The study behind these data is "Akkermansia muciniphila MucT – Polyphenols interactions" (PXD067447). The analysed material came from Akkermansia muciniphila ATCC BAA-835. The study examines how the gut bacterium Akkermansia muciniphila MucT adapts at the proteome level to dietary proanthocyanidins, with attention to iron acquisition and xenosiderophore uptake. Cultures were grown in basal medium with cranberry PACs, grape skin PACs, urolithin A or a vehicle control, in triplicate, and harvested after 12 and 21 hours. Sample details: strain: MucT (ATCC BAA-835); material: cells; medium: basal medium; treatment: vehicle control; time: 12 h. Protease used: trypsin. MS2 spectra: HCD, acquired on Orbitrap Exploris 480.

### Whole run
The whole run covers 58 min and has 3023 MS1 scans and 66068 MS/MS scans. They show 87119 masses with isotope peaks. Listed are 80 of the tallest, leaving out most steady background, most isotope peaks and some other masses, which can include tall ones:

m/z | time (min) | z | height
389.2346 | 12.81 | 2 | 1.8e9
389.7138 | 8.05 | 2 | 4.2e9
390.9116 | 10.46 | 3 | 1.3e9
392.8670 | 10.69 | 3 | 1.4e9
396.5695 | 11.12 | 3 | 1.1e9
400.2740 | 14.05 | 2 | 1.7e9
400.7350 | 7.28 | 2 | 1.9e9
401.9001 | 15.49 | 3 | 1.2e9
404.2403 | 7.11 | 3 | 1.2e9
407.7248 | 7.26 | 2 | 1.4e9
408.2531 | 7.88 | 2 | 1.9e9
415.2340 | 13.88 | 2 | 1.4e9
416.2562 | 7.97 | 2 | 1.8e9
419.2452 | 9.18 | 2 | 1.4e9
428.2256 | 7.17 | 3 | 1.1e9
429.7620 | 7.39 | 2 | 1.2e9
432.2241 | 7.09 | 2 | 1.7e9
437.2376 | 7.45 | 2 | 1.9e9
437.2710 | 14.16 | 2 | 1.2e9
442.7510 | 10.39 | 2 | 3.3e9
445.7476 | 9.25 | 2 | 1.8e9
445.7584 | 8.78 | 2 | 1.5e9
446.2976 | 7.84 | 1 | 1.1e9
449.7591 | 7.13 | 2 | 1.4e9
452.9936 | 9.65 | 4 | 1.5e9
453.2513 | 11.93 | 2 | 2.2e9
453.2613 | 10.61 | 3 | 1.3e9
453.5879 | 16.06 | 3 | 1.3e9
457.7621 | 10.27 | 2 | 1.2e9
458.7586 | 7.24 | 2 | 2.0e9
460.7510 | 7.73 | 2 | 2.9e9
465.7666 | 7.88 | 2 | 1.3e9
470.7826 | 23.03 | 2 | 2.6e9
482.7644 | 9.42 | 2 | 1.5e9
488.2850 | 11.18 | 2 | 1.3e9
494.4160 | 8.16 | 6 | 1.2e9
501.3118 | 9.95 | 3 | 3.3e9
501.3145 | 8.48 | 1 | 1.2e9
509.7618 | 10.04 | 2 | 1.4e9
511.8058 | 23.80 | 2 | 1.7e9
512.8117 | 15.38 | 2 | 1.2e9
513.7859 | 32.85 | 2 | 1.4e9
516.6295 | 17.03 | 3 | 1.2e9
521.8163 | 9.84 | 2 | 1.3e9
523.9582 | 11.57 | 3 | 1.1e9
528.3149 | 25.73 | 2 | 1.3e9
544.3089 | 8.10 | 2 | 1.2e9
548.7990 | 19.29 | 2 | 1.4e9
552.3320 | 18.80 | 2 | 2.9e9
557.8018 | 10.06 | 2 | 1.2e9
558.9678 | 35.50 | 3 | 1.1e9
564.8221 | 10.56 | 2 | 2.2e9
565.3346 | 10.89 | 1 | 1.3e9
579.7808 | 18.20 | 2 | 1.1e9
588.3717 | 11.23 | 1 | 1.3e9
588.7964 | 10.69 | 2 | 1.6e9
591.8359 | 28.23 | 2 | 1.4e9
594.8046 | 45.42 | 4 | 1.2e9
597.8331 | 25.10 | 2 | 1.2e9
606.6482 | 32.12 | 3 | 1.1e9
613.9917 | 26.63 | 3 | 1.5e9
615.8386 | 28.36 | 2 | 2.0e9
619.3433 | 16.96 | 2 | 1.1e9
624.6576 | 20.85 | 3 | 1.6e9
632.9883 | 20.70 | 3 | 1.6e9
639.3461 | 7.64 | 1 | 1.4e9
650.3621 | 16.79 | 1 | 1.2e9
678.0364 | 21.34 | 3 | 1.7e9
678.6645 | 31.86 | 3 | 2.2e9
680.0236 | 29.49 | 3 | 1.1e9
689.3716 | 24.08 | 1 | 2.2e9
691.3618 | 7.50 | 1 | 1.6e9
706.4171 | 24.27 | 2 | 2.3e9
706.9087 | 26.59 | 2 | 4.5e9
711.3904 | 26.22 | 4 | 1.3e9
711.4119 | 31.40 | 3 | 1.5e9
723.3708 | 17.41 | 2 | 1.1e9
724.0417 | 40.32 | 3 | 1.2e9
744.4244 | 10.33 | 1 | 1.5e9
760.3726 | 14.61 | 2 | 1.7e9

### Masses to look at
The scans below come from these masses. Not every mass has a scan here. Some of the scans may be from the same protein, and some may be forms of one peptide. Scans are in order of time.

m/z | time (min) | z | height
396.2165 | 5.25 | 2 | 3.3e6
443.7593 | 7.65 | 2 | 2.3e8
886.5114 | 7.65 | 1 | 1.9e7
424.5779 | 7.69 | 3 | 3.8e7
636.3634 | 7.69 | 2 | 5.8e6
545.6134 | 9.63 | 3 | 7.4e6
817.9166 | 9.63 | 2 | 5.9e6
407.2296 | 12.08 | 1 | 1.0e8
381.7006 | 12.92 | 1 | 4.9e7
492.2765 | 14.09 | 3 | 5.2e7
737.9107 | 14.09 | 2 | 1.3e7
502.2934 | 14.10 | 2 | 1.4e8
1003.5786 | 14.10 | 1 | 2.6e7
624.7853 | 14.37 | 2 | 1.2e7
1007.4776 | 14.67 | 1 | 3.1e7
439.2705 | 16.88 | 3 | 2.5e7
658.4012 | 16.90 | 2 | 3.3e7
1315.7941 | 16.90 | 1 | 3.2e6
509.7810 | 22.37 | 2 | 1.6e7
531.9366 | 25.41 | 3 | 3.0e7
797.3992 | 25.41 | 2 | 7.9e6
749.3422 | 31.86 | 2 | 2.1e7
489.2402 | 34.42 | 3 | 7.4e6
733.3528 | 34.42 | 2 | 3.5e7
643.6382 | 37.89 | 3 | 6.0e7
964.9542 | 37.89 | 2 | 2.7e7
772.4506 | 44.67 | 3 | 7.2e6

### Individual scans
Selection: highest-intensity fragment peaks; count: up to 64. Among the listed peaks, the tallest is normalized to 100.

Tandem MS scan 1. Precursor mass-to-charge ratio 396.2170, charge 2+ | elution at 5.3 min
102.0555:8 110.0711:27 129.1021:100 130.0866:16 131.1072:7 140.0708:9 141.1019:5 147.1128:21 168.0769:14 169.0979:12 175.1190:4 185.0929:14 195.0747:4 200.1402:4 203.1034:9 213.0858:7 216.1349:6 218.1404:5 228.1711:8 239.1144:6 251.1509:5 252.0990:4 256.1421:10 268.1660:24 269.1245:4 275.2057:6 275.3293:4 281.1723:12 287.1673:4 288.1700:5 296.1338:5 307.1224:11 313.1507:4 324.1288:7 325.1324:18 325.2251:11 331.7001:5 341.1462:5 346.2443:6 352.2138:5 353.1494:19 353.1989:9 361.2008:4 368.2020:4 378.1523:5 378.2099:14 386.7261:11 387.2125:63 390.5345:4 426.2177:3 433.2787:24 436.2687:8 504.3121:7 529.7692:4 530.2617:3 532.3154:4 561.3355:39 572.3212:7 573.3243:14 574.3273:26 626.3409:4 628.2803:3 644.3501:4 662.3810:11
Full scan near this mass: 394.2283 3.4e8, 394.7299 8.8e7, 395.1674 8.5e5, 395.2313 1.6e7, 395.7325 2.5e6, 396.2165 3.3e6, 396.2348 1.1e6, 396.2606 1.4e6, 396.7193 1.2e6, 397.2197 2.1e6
Matches:
#1 ETGASAKK 0.99
From: GatB/YqeY domain protein (Amuc_0067, B2ULC3)
Fragment ions: 129.1021 y1-18; 387.2125 precursor-18^2; 561.3355 y6; 433.2787 y4; 147.1128 y1; 130.0866 y1-17; 281.1723 y6^2; 662.3810 y7; 203.1034 a2; 102.0555 a1; 213.0858 b2-18; 504.3121 y5; 275.2057 y2; 346.2443 y3; 331.7001 y7^2; 341.1462 b4-18

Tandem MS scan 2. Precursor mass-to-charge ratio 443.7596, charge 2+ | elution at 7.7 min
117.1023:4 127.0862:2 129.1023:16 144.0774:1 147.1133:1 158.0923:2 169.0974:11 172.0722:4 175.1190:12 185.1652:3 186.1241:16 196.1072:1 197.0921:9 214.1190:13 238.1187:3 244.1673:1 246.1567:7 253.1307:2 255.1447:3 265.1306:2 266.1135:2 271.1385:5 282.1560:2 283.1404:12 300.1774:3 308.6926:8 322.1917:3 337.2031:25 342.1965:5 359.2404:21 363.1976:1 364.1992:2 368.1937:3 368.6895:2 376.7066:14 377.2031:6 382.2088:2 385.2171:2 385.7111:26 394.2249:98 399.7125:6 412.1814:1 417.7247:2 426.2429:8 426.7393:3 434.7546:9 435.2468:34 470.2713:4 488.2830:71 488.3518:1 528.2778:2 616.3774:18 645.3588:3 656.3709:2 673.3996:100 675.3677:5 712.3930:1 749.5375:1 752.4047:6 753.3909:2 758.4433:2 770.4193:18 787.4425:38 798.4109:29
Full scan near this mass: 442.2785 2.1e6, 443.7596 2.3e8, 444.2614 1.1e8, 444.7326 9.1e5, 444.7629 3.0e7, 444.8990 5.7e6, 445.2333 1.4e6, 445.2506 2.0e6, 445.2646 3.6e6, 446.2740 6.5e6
Matches:
#1 VNGKELAR 0.99
From: GatB/YqeY domain protein (Amuc_0067, B2ULC3)
Fragment ions: 673.3996 y6; 394.2249 y7^2; 488.2830 y4; 787.4425 y7; 435.2468 precursor-17^2; 385.7111 y7-17^2; 337.2031 y6^2; 359.2404 y3; 770.4193 y7-17; 616.3774 y5; 186.1241 a2; 214.1190 b2; 175.1190 y1; 197.0921 b2-17; 434.7546 precursor-18^2; 308.6926 y5^2; 246.1567 y2; 271.1385 b3; 470.2713 y4-18; 172.0722 NG internal; 300.1774 y5-17^2; 656.3709 y6-17; 253.1307 b3-18; 528.2778 b5; 158.0923 y1-17; 385.2171 y7-18^2; 382.2088 b4-17; 196.1072 b2-18; 712.3930 b7; 144.0774 NG-28 internal

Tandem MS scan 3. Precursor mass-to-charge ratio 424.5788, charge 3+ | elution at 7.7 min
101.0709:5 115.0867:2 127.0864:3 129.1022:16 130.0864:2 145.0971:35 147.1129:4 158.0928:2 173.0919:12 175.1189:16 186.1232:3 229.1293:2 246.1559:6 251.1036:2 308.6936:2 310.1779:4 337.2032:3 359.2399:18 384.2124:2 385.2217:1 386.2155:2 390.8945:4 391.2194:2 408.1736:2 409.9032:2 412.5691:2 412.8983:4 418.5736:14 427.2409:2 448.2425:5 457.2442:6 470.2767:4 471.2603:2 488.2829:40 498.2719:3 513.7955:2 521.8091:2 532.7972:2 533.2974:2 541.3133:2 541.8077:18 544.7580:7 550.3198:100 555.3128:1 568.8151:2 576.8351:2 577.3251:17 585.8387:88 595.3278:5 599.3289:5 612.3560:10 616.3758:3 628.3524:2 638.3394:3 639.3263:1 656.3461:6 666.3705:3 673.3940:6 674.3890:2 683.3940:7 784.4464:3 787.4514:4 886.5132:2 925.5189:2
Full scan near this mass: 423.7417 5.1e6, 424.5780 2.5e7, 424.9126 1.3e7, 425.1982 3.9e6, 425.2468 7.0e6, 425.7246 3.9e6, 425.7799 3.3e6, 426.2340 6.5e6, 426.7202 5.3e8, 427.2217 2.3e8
Compared with scan 2, the neutral mass is about 385.21 Da heavier. Recurring here: that scan's y2, y3, y4, y5, y5^2, y6, y6^2 and y7. Shifted by that mass: that scan's b2 to 599.3289 (b6 here), b3 to 656.3461 (b7 here).
Matches:
#1 TAGRVNGKELAR 0.99
From: GatB/YqeY domain protein (Amuc_0067, B2ULC3)
Fragment ions: 550.3198 y10^2; 585.8387 y11^2; 488.2829 y4; 145.0971 a2; 541.8077 y10-17^2; 359.2399 y3; 577.3251 y11-17^2; 175.1189 y1; 418.5736 precursor-18^3; 173.0919 b2; 673.3940 y6; 457.2442 b9^2; 656.3461 b7; 246.1559 y2; 599.3289 b6; 448.2425 b9-18^2; 390.8945 y11^3; 470.2767 y4-18; 787.4514 y7; 784.4464 b8; 186.1232 GK internal; 638.3394 b7-18; 616.3758 y5; 337.2032 y6^2; 628.3524 a7; 386.2155 b4; 308.6936 y5^2; 158.0928 y1-17; 541.3133 y10-18^2; 521.8091 y9^2; 576.8351 y11-18^2; 886.5132 y8; 384.2124 b8-17^2; 471.2603 y4-17; 229.1293 y2-17; 427.2409 GRVN internal; 513.7955 b10^2; 385.2217 y7-18^2; 639.3263 b7-17

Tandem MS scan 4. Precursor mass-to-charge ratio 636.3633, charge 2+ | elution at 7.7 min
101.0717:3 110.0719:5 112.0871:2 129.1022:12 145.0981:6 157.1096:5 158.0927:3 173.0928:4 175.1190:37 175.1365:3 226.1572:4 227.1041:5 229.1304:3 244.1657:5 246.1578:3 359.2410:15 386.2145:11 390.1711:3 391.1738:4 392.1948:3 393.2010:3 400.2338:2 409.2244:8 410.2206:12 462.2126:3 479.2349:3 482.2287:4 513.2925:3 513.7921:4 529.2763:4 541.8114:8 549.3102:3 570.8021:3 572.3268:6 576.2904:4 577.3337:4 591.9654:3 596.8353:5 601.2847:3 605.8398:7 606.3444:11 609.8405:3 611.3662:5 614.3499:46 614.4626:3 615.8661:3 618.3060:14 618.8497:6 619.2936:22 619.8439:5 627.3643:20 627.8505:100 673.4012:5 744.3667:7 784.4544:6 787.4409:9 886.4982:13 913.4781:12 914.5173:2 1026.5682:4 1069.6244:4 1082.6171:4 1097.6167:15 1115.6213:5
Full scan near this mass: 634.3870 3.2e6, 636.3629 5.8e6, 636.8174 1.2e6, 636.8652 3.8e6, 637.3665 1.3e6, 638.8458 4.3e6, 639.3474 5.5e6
Same neutral mass as scan 3, in a different charge state and at about the same time. Shared peaks include scan 3's b8, b10^2, y1, y2, y3, y6, y7 and y8.
Matches:
#1 TAGRVNGKELAR 0.99
From: GatB/YqeY domain protein (Amuc_0067, B2ULC3)
Fragment ions: 627.8505 precursor-17^2; 175.1190 y1; 627.3643 precursor-18^2; 1097.6167 b11; 359.2410 y3; 886.4982 y8; 913.4781 b9; 386.2145 b4; 787.4409 y7; 541.8114 y10-17^2; 145.0981 a2; 784.4544 b8; 673.4012 y6; 157.1096 y1-18; 1082.6171 y10-17; 513.7921 b10^2; 173.0928 b2; 577.3337 y11-17^2; 1026.5682 b10; 549.3102 b11^2; 158.0927 y1-17; 229.1304 y2-17; 513.2925 y9-17^2; 246.1578 y2; 112.0871 imm. R-17

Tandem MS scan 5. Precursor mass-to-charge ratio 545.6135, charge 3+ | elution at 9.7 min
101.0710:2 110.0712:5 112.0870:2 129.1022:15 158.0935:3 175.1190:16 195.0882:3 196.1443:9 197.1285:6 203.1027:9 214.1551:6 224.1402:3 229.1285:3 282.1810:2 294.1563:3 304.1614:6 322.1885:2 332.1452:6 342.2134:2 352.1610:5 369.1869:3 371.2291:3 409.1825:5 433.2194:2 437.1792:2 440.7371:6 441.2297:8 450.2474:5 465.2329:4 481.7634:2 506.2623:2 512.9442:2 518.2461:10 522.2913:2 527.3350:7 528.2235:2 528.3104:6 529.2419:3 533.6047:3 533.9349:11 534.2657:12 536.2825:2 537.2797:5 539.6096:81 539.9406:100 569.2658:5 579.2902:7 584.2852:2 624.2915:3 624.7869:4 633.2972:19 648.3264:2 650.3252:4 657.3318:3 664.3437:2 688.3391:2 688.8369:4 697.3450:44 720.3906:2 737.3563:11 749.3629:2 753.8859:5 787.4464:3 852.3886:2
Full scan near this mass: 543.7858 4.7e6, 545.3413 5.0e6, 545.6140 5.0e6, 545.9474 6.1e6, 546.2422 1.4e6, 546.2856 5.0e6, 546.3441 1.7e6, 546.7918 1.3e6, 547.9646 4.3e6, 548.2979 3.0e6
Matches:
#1 QIKQREDSAEQFR 0.99
From: GatB/YqeY domain protein (Amuc_0067, B2ULC3)
Fragment ions: 539.9406 precursor-17^3; 539.6096 precursor-18^3; 697.3450 y11^2; 633.2972 y10^2; 175.1190 y1; 737.3563 y6; 441.2297 b7-17^2; 579.2902 y4; 440.7371 b7-18^2; 214.1551 a2; 569.2658 y9^2; 450.2474 y3; 753.8859 y12^2; 688.8369 y11-17^2; 465.2329 y11^3; 650.3252 y5; 624.7869 y10-17^2; 624.2915 y10-18^2; 369.1869 y6^2; 224.1402 b2-18; 158.0935 y1-17; 657.3318 b11^2; 101.0710 a1; 322.1885 y2; 852.3886 y7; 433.2194 y3-17; 648.3264 b11-18^2; 688.3391 y11-18^2; 112.0870 imm. R-17; 584.2852 b10-18^2

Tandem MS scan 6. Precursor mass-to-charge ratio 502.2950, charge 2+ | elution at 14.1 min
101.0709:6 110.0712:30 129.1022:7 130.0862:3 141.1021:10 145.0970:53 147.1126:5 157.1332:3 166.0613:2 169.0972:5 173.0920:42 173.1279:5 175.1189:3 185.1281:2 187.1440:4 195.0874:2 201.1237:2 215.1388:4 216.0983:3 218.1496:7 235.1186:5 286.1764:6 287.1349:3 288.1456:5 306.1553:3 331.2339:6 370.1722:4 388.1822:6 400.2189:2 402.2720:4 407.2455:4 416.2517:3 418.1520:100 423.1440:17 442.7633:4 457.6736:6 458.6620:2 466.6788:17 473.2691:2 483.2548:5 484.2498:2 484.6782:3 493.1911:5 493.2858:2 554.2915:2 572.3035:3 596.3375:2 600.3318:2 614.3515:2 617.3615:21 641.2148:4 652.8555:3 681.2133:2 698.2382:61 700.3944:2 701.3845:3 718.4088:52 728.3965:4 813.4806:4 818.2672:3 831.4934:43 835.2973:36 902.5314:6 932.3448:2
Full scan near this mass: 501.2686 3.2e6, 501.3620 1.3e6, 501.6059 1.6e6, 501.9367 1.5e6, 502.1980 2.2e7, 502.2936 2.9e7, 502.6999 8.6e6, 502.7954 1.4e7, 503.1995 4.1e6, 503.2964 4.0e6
Matches:
#1 TALTNTAIAK 0.99
From: GatB/YqeY domain protein (Amuc_0067, B2ULC3)
Fragment ions: 145.0970 a2; 718.4088 y7; 831.4934 y8; 173.0920 b2; 617.3615 y6; 218.1496 y2; 129.1022 y1-18; 388.1822 TNTA internal; 331.2339 y3; 286.1764 b3; 902.5314 y9; 483.2548 b5-18; 147.1126 y1; 215.1388 LT internal; 813.4806 y8-18; 442.7633 y9-18^2; 407.2455 y8-18^2; 402.2720 y4; 187.1440 LT-28 internal; 157.1332 AL-28 internal; 216.0983 TN internal; 287.1349 NTA internal; 701.3845 y7-17; 416.2517 y8^2; 130.0862 y1-17; 400.2189 ALTN internal; 493.2858 precursor-18^2; 700.3944 y7-18; 185.1281 AL internal; 600.3318 y6-17; 201.1237 y2-17

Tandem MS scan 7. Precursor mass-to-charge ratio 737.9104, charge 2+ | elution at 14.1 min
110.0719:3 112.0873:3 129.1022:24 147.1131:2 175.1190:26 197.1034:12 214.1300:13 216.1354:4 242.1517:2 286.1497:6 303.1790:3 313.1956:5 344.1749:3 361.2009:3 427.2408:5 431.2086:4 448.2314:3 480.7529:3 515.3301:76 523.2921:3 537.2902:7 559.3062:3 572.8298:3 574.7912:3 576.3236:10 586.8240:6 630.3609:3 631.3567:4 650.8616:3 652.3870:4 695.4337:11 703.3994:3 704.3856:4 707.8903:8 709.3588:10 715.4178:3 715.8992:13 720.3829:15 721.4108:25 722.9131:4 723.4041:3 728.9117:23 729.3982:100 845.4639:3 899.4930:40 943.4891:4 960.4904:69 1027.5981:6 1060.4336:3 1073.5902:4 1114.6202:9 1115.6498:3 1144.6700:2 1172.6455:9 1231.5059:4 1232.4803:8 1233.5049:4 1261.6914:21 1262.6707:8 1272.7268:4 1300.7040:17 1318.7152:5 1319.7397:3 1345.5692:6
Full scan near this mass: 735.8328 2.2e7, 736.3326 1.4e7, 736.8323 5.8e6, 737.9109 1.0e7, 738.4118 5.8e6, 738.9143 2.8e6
Matches:
#1 GRFSKPTADLVQR 0.99
From: Argininosuccinate lyase (argH, B2UQD9)
Fragment ions: 729.3982 precursor-17^2; 515.3301 y4; 960.4904 b9; 899.4930 y8; 175.1190 y1; 728.9117 precursor-18^2; 1261.6914 y11; 1300.7040 b12; 214.1300 b2; 197.1034 b2-17; 576.3236 b5; 1172.6455 b11; 1114.6202 y10; 537.2902 b10^2; 586.8240 b11^2; 286.1497 y2-17; 1027.5981 y9; 216.1354 SK internal; 631.3567 y11^2; 431.2086 b4-17; 1073.5902 b10; 845.4639 b8; 344.1749 b3-17; 361.2009 b3; 480.7529 b9^2; 650.8616 b12^2; 112.0873 imm. R-17; 559.3062 b5-17; 303.1790 y2; 448.2314 b4; 630.3609 y5

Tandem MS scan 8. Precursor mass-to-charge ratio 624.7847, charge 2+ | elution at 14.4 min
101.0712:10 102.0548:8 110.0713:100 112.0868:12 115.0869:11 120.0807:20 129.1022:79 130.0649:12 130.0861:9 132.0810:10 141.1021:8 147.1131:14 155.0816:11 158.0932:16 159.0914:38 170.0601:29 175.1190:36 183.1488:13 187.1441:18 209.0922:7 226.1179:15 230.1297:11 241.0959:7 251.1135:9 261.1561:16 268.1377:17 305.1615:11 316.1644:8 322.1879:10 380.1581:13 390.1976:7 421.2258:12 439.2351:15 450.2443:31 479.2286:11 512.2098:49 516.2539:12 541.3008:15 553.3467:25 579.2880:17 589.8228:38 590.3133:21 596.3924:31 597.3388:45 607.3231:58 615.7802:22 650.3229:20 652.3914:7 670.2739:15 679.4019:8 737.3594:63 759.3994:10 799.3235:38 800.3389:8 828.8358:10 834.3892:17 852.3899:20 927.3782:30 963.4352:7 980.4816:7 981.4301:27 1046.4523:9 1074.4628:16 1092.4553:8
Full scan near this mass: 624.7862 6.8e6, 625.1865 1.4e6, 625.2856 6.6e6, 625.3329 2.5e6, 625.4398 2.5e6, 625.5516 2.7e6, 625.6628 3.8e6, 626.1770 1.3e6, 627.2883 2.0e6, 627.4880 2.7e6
Relative to scan 5, this peptide measures about 386.26 Da lighter. Recurring here: scan 5's y1, y2, y3, y4, y5, y6 and y7.
Matches:
#1 [Gln->pyro-Glu]-QREDSAEQFR 0.99
From: GatB/YqeY domain protein (Amuc_0067, B2ULC3)
Fragment ions: 737.3594 y6; 512.2098 b4; 799.3235 b7; 175.1190 y1; 450.2443 y3; 927.3782 b8; 981.4301 y8; 615.7802 precursor-18^2; 852.3899 y7; 650.3229 y5; 120.0807 imm. F; 579.2880 y4; 268.1377 b2; 1074.4628 b9; 158.0932 y1-17; 670.2739 b6; 380.1581 b3-17; 112.0868 imm. R-17; 305.1615 y2-17; 322.1879 y2; 101.0712 imm. Q; 251.1135 b2-17; 1046.4523 a9; 102.0548 imm. E

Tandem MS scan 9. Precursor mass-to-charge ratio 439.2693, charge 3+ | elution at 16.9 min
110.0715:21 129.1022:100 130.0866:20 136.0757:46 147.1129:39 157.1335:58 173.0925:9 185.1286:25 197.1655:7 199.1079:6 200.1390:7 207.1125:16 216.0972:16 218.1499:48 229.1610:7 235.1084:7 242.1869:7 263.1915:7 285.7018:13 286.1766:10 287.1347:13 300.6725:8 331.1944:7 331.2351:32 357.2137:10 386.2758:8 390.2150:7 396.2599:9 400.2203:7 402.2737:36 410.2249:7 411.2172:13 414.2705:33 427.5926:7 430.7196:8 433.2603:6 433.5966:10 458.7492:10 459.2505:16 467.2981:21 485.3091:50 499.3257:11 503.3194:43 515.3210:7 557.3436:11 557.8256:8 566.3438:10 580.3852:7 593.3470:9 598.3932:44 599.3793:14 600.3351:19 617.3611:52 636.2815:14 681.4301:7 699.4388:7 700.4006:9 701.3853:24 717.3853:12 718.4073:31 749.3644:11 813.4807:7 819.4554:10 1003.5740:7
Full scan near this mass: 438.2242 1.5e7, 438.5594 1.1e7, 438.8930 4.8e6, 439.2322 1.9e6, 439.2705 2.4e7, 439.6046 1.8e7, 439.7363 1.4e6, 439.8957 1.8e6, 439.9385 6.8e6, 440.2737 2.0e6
Relative to scan 6, this peptide measures about 312.21 Da heavier. Shared peaks include scan 6's y1, y2, y3, y4, y6 and y7. Shifted by that mass: that scan's b2 to 485.3091 (b5 here), b3 to 598.3932 (b6 here).
Matches:
#1 ALKTALTNTAIAK 0.99
From: GatB/YqeY domain protein (Amuc_0067, B2ULC3)
Fragment ions: 129.1022 y1-18; 157.1335 a2; 617.3611 y6; 485.3091 b5; 218.1499 y2; 598.3932 b6; 503.3194 y5; 147.1129 y1; 402.2737 y4; 414.2705 b4; 331.2351 y3; 718.4073 y7; 185.1286 b2; 701.3853 y7-17; 467.2981 b5-18; 130.0866 y1-17; 600.3351 y6-17; 216.0972 TN internal; 287.1347 NTA internal; 357.2137 TAIA internal; 566.3438 y11^2; 286.1766 TAL internal; 433.5966 precursor-17^3; 396.2599 b4-18; 173.0925 TA internal; 700.4006 y7-18; 557.8256 y11-17^2; 386.2758 a4; 300.6725 y6-17^2; 400.2203 ALTN internal; 681.4301 b7-18; 580.3852 b6-18; 813.4807 b8; 200.1390 y2-18; 1003.5740 y10; 699.4388 b7; 242.1869 LK internal

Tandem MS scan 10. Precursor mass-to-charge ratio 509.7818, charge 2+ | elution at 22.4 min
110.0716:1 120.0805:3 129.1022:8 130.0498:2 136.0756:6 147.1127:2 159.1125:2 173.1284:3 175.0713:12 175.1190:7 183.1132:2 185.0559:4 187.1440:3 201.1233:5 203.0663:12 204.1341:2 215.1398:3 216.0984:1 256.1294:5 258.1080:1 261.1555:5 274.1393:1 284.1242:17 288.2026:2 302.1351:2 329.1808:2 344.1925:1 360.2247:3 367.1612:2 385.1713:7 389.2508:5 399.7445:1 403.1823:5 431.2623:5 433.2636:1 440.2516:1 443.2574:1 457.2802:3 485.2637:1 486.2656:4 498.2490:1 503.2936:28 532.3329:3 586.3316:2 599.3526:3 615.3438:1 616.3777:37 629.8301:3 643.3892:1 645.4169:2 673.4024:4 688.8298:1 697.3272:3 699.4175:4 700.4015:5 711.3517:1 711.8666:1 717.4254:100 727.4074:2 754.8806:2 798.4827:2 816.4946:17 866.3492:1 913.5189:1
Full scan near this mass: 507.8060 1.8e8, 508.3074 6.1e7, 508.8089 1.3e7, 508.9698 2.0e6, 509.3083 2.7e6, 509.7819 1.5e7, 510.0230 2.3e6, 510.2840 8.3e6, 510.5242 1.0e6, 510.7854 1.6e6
Matches:
#1 DSVTLNTLR 0.99
From: GatB/YqeY domain protein (Amuc_0067, B2ULC3)
Fragment ions: 717.4254 y6; 616.3777 y5; 503.2936 y4; 284.1242 b3-18; 816.4946 y7; 203.0663 b2; 175.0713 a2; 175.1190 y1; 385.1713 b4-18; 389.2508 y3; 700.4015 y6-17; 403.1823 b4; 201.1233 VT internal; 486.2656 y4-17; 185.0559 b2-18; 699.4175 y6-18; 187.1440 TL-28 internal; 173.1284 VT-28 internal; 599.3526 y5-17; 215.1398 TL internal; 288.2026 y2; 302.1351 b3; 329.1808 TLN internal; 183.1132 VT-18 internal; 798.4827 y7-18; 443.2574 y8-18^2; 399.7445 y7-18^2; 216.0984 NT internal; 274.1393 a3
Probably mixed in: KTNIASYSCRPGDVIAVGGK, 4+, precursor 509.77. Ions: 147.1127 y1; 204.1341 y2; 261.1555 y3; 344.1925 b3; 360.2247 y4; 431.2623 y5; 457.2802 b4; 615.3438 b6

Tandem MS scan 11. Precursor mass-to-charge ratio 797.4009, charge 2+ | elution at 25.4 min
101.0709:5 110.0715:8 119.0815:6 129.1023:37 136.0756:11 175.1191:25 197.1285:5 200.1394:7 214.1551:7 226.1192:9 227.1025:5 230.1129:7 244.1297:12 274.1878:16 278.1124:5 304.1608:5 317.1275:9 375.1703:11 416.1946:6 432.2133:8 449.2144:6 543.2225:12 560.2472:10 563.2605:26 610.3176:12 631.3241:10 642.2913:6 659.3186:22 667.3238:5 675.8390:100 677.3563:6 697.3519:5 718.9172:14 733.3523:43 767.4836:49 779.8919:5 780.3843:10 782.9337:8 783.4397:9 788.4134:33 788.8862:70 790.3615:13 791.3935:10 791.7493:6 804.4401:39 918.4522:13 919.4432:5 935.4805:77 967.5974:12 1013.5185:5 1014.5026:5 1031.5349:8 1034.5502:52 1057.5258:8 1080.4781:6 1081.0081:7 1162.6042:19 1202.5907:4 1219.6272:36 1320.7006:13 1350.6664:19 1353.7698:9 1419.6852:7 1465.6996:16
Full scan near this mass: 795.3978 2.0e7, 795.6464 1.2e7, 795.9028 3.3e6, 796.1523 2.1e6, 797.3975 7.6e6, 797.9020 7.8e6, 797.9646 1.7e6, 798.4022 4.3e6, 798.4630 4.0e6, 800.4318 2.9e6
Matches:
#1 KDMGQVMKLMQER 0.99
From: GatB/YqeY domain protein (Amuc_0067, B2ULC3)
Fragment ions: 675.8390 y11^2; 935.4805 y7; 788.8862 precursor-17^2; 1034.5502 y8; 733.3523 y12^2; 804.4401 y6; 1219.6272 y10; 563.2605 y4; 175.1191 y1; 659.3186 b6; 1350.6664 y11; 1162.6042 y9; 1465.6996 y12; 918.4522 b8; 790.3615 b7; 543.2225 b5-17; 244.1297 b2; 610.3176 y10^2; 375.1703 b3; 560.2472 b5; 631.3241 a6; 226.1192 b2-18; 317.1275 MGQ internal; 1031.5349 b9; 1419.6852 b12; 416.1946 MGQV internal; 642.2913 b6-17; 1013.5185 b9-18; 667.3238 y11-17^2; 101.0709 imm. Q; 1014.5026 b9-17; 304.1608 y2; 227.1025 b2-17; 1202.5907 y10-17

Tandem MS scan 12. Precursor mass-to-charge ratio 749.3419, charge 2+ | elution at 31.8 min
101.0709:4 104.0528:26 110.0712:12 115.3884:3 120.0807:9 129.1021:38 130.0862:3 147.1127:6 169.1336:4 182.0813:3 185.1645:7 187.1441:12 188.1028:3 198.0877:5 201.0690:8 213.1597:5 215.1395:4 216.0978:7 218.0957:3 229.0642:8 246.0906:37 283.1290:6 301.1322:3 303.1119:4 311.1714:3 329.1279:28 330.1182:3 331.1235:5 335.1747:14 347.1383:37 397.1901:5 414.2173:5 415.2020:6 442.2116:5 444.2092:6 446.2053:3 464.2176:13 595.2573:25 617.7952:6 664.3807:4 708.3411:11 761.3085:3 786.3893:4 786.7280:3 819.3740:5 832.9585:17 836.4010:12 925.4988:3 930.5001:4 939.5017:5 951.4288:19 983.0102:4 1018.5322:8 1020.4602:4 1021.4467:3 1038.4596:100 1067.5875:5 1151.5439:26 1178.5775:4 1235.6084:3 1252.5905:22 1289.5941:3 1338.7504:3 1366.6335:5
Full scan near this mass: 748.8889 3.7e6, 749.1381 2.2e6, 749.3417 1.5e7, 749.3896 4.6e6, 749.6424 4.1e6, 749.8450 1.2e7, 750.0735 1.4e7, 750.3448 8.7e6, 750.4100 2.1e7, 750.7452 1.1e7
Matches:
#1 MNTISDQIMEGMK 0.99
From: GatB/YqeY domain protein (Amuc_0067, B2ULC3)
Fragment ions: 1038.4596 y9; 129.1021 y1-18; 246.0906 b2; 347.1383 b3; 329.1279 b3-18; 1151.5439 y10; 104.0528 imm. M; 595.2573 y5; 1252.5905 y11; 951.4288 y8; 335.1747 y3; 464.2176 y4; 187.1441 TI-28 internal; 836.4010 y7; 708.3411 y6; 229.0642 b2-17; 216.0978 NT internal; 147.1127 y1; 444.2092 ISDQ internal; 617.7952 y11-18^2; 442.2116 b4-18; 819.3740 y7-17; 198.0877 NT-18 internal; 331.1235 SDQ internal; 1366.6335 y12; 215.1395 TI internal; 101.0709 imm. Q; 446.2053 y4-18; 218.0957 a2; 130.0862 y1-17; 188.1028 NT-28 internal

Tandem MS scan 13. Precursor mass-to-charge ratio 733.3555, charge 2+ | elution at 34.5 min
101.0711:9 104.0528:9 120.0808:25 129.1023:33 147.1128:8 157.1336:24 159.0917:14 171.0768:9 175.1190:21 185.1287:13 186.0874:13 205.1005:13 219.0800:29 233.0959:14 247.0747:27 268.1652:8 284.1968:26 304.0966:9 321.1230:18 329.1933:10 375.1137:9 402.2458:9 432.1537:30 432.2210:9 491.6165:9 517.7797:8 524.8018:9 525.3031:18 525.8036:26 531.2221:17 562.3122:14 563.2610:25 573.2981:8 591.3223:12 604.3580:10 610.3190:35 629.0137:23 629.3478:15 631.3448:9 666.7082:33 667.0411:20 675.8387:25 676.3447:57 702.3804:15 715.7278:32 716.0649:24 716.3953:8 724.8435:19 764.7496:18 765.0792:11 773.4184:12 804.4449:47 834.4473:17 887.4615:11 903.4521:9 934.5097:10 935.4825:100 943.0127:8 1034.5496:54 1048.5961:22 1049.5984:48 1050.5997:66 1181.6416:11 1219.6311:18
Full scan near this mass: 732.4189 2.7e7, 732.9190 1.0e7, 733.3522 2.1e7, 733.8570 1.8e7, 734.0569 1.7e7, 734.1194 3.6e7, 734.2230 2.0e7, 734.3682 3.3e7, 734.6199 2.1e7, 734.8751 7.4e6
Against scan 11, this peptide measures about 128.09 Da lighter. Recurring here: that scan's y1, y4, y6, y7, y8, y10, y10^2 and y11^2. Shifted by that mass: scan 11's b3 to 247.0747 (b2 here), b5 to 432.1537 (b4 here), b6 to 531.2221 (b5 here), b9 to 903.4521 (b8 here).
Matches:
#1 DMGQVMKLMQER 0.99
From: GatB/YqeY domain protein (Amuc_0067, B2ULC3)
Fragment ions: 935.4825 y7; 676.3447 y5; 1034.5496 y8; 804.4449 y6; 610.3190 y10^2; 432.1537 b4; 219.0800 a2; 247.0747 b2; 675.8387 y11^2; 563.2610 y4; 175.1190 y1; 724.8435 precursor-17^2; 1219.6311 y10; 531.2221 b5; 186.0874 GQ internal; 903.4521 b8; 104.0528 imm. M; 304.0966 b3; 101.0711 imm. Q; 432.2210 y3; 573.2981 y9-17^2; 517.7797 y8^2
Probably mixed in: SGDDVMKAMQDALKNKEALNAAEANVAK, 4+, precursor 733.87. Ions: 147.1128 y1; 375.1137 b4; 631.3448 y6; 702.3804 y7; 773.4184 y8; 887.4615 y9

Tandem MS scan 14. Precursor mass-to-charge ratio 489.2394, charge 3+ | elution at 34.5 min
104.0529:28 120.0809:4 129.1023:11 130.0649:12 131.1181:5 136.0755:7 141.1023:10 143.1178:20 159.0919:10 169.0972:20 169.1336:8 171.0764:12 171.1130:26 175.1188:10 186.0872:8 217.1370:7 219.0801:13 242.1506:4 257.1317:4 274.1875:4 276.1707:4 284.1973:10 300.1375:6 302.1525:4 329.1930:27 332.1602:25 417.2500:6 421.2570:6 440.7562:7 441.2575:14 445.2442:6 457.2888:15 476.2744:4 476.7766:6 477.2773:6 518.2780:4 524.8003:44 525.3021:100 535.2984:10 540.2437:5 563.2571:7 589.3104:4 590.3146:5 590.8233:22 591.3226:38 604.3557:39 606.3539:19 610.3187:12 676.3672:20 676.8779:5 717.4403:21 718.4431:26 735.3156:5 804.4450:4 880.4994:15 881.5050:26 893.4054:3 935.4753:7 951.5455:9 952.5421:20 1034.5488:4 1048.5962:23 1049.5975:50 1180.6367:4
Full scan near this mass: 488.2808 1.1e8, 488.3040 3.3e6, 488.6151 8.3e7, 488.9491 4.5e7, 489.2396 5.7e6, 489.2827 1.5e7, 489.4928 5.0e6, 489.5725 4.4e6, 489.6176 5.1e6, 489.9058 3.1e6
Same neutral mass as scan 13, at another charge and at about the same time. The peaks in common include scan 13's y1, y4, y6, y7, y8 and y10^2.
Matches:
#1 DMGQVMKLMQER 0.90
From: GatB/YqeY domain protein (Amuc_0067, B2ULC3)
Fragment ions: 104.0529 imm. M; 219.0801 a2; 610.3187 y10^2; 175.1188 y1; 935.4753 y7; 563.2571 y4; 804.4450 y6; 1034.5488 y8
Probably mixed in: IGIMPAYIFKPGR, 3+, precursor 488.28. Ions: 171.1130 b2; 284.1973 b3; 329.1930 y3; 457.2888 y4; 604.3557 y5; 717.4403 y6; 880.4994 y7; 951.5455 y8; 1048.5962 y9

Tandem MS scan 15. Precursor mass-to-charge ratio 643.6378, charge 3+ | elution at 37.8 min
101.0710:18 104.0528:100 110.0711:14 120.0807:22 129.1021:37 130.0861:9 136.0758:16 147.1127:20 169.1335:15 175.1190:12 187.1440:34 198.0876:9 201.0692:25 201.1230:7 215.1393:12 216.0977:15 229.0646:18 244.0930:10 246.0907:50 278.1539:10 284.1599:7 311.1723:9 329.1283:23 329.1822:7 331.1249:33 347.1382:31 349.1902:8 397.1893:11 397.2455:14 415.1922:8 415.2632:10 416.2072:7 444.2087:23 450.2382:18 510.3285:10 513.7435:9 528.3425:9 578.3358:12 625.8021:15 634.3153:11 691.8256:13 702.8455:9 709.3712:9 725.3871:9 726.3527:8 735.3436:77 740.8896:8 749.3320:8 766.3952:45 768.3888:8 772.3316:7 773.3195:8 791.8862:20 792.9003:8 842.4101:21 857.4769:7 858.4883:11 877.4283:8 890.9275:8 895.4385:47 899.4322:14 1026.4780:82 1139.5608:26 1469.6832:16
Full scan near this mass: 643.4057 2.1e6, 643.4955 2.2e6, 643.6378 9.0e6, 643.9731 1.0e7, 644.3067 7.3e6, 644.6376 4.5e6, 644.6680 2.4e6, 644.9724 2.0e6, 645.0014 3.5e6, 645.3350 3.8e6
Compared with scan 12, this peptide measures about 431.22 Da heavier. Shared peaks include that scan's b2, b3 and y1. Shifted by that mass: that scan's y3 to 766.3952 (y7 here), y4 to 895.4385 (y8 here), y5 to 1026.4780 (y9 here), y6 to 1139.5608 (y10 here), y9 to 1469.6832 (y13 here).
Matches:
#1 MNTISDQIMEGMKTAMK 0.99
From: GatB/YqeY domain protein (Amuc_0067, B2ULC3)
Fragment ions: 104.0528 imm. M; 1026.4780 y9; 735.3436 y13^2; 246.0907 b2; 895.4385 y8; 766.3952 y7; 129.1021 y1-18; 187.1440 TI-28 internal; 331.1249 SDQ internal; 347.1382 b3; 1139.5608 y10; 329.1283 b3-18; 444.2087 ISDQ internal; 842.4101 y15^2; 147.1127 y1; 791.8862 y14^2; 101.0710 imm. Q; 450.2382 y4; 229.0646 b2-17; 1469.6832 y13; 625.8021 y11-17^2; 216.0977 NT internal; 899.4322 y16^2; 691.8256 y12^2; 578.3358 y5; 215.1393 TI internal; 634.3153 y11^2; 278.1539 y2; 244.0930 DQ internal; 513.7435 y9^2; 311.1723 NTI-18 internal; 130.0861 y1-17; 709.3712 y6; 198.0876 NT-18 internal; 877.4283 y8-18; 773.3195 b7-17; 349.1902 y3; 201.1230 IS internal; 772.3316 b7-18; 329.1822 NTI internal

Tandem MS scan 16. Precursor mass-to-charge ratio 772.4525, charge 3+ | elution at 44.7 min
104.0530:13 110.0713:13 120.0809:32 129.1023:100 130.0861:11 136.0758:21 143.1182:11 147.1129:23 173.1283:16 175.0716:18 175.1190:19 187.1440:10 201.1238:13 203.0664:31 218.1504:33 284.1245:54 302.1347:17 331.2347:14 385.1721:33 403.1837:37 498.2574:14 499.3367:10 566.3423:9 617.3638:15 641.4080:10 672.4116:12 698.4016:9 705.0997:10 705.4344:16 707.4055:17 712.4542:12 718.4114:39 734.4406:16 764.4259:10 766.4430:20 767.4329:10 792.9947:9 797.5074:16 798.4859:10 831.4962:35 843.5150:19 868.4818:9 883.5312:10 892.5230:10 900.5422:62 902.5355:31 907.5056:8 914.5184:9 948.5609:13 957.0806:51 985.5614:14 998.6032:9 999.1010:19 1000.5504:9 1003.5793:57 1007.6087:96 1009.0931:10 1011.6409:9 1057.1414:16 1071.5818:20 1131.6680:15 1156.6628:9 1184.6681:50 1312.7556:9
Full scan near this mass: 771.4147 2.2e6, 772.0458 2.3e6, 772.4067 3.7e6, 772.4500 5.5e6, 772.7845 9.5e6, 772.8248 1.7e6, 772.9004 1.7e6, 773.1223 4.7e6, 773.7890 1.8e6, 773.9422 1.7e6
Compared with scan 9, the neutral mass is about 999.55 Da heavier. Recurring here: that scan's y1, y2, y3, y6, y7, y10 and y11^2. Moved by the same mass: scan 9's b2 to 1184.6681 (b11 here).
Matches:
#1 DSVTLNTLRALKTALTNTAIAK 0.99
From: GatB/YqeY domain protein (Amuc_0067, B2ULC3)
Fragment ions: 129.1023 y1-18; 1007.6087 y19^2; 900.5422 y17^2; 1003.5793 y10; 284.1245 b3-18; 957.0806 y18^2; 1184.6681 b11; 718.4114 y7; 403.1837 b4; 831.4962 y8; 385.1721 b4-18; 218.1504 y2; 902.5355 y9; 203.0664 b2; 147.1129 y1; 1071.5818 b10; 766.4430 precursor-18^3; 843.5150 y16^2; 999.1010 y19-17^2; 175.0716 a2; 302.1347 b3; 707.4055 b13^2; 1057.1414 y20^2; 705.4344 y20^3 iso1; 1131.6680 y11; 617.3638 y6; 985.5614 y10-18; 331.2347 y3; 498.2574 b5-18; 201.1238 y2-17; 948.5609 y18-17^2; 130.0861 y1-17; 705.0997 y20^3; 1312.7556 b12; 566.3423 y11^2; 998.6032 y19-18^2; 698.4016 b13-18^2; 1000.5504 b9; 792.9947 y15^2

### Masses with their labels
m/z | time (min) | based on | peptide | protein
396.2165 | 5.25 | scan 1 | ETGASAKK | GatB/YqeY domain protein (B2ULC3)
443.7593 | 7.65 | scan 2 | VNGKELAR | GatB/YqeY domain protein (B2ULC3)
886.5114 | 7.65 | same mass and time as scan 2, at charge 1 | VNGKELAR | GatB/YqeY domain protein (B2ULC3)
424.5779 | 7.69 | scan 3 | TAGRVNGKELAR | GatB/YqeY domain protein (B2ULC3)
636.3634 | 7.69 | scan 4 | TAGRVNGKELAR | GatB/YqeY domain protein (B2ULC3)
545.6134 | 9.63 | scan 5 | QIKQREDSAEQFR | GatB/YqeY domain protein (B2ULC3)
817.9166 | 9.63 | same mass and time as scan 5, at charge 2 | QIKQREDSAEQFR | GatB/YqeY domain protein (B2ULC3)
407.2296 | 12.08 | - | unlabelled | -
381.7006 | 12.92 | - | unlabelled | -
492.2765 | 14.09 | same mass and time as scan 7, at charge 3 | GRFSKPTADLVQR | argH
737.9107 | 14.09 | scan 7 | GRFSKPTADLVQR | argH
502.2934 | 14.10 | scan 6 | TALTNTAIAK | GatB/YqeY domain protein (B2ULC3)
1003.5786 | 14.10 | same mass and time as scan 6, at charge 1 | TALTNTAIAK | GatB/YqeY domain protein (B2ULC3)
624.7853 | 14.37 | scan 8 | [Gln->pyro-Glu]-QREDSAEQFR | GatB/YqeY domain protein (B2ULC3)
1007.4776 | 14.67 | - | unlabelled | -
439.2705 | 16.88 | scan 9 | ALKTALTNTAIAK | GatB/YqeY domain protein (B2ULC3)
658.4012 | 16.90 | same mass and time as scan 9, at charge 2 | ALKTALTNTAIAK | GatB/YqeY domain protein (B2ULC3)
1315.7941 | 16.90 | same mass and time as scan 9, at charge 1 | ALKTALTNTAIAK | GatB/YqeY domain protein (B2ULC3)
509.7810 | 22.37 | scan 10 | DSVTLNTLR | GatB/YqeY domain protein (B2ULC3)
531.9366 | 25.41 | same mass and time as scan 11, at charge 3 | KDMGQVMKLMQER | GatB/YqeY domain protein (B2ULC3)
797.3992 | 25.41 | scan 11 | KDMGQVMKLMQER | GatB/YqeY domain protein (B2ULC3)
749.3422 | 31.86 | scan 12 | MNTISDQIMEGMK | GatB/YqeY domain protein (B2ULC3)
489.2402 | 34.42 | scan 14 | DMGQVMKLMQER | GatB/YqeY domain protein (B2ULC3)
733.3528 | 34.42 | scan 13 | DMGQVMKLMQER | GatB/YqeY domain protein (B2ULC3)
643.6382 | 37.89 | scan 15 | MNTISDQIMEGMKTAMK | GatB/YqeY domain protein (B2ULC3)
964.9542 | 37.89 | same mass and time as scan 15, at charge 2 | MNTISDQIMEGMKTAMK | GatB/YqeY domain protein (B2ULC3)
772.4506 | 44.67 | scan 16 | DSVTLNTLRALKTALTNTAIAK | GatB/YqeY domain protein (B2ULC3)

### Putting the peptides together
- Scans 1, 2, 3, 4, 5, 6, 8, 9, 10, 11, 12, 13, 14, 15 and 16: 13 peptides of GatB/YqeY domain protein (Amuc_0067, B2ULC3). These scans cover residues 8-24, 27-48, 67-79 and 120-151 of its 158 residues.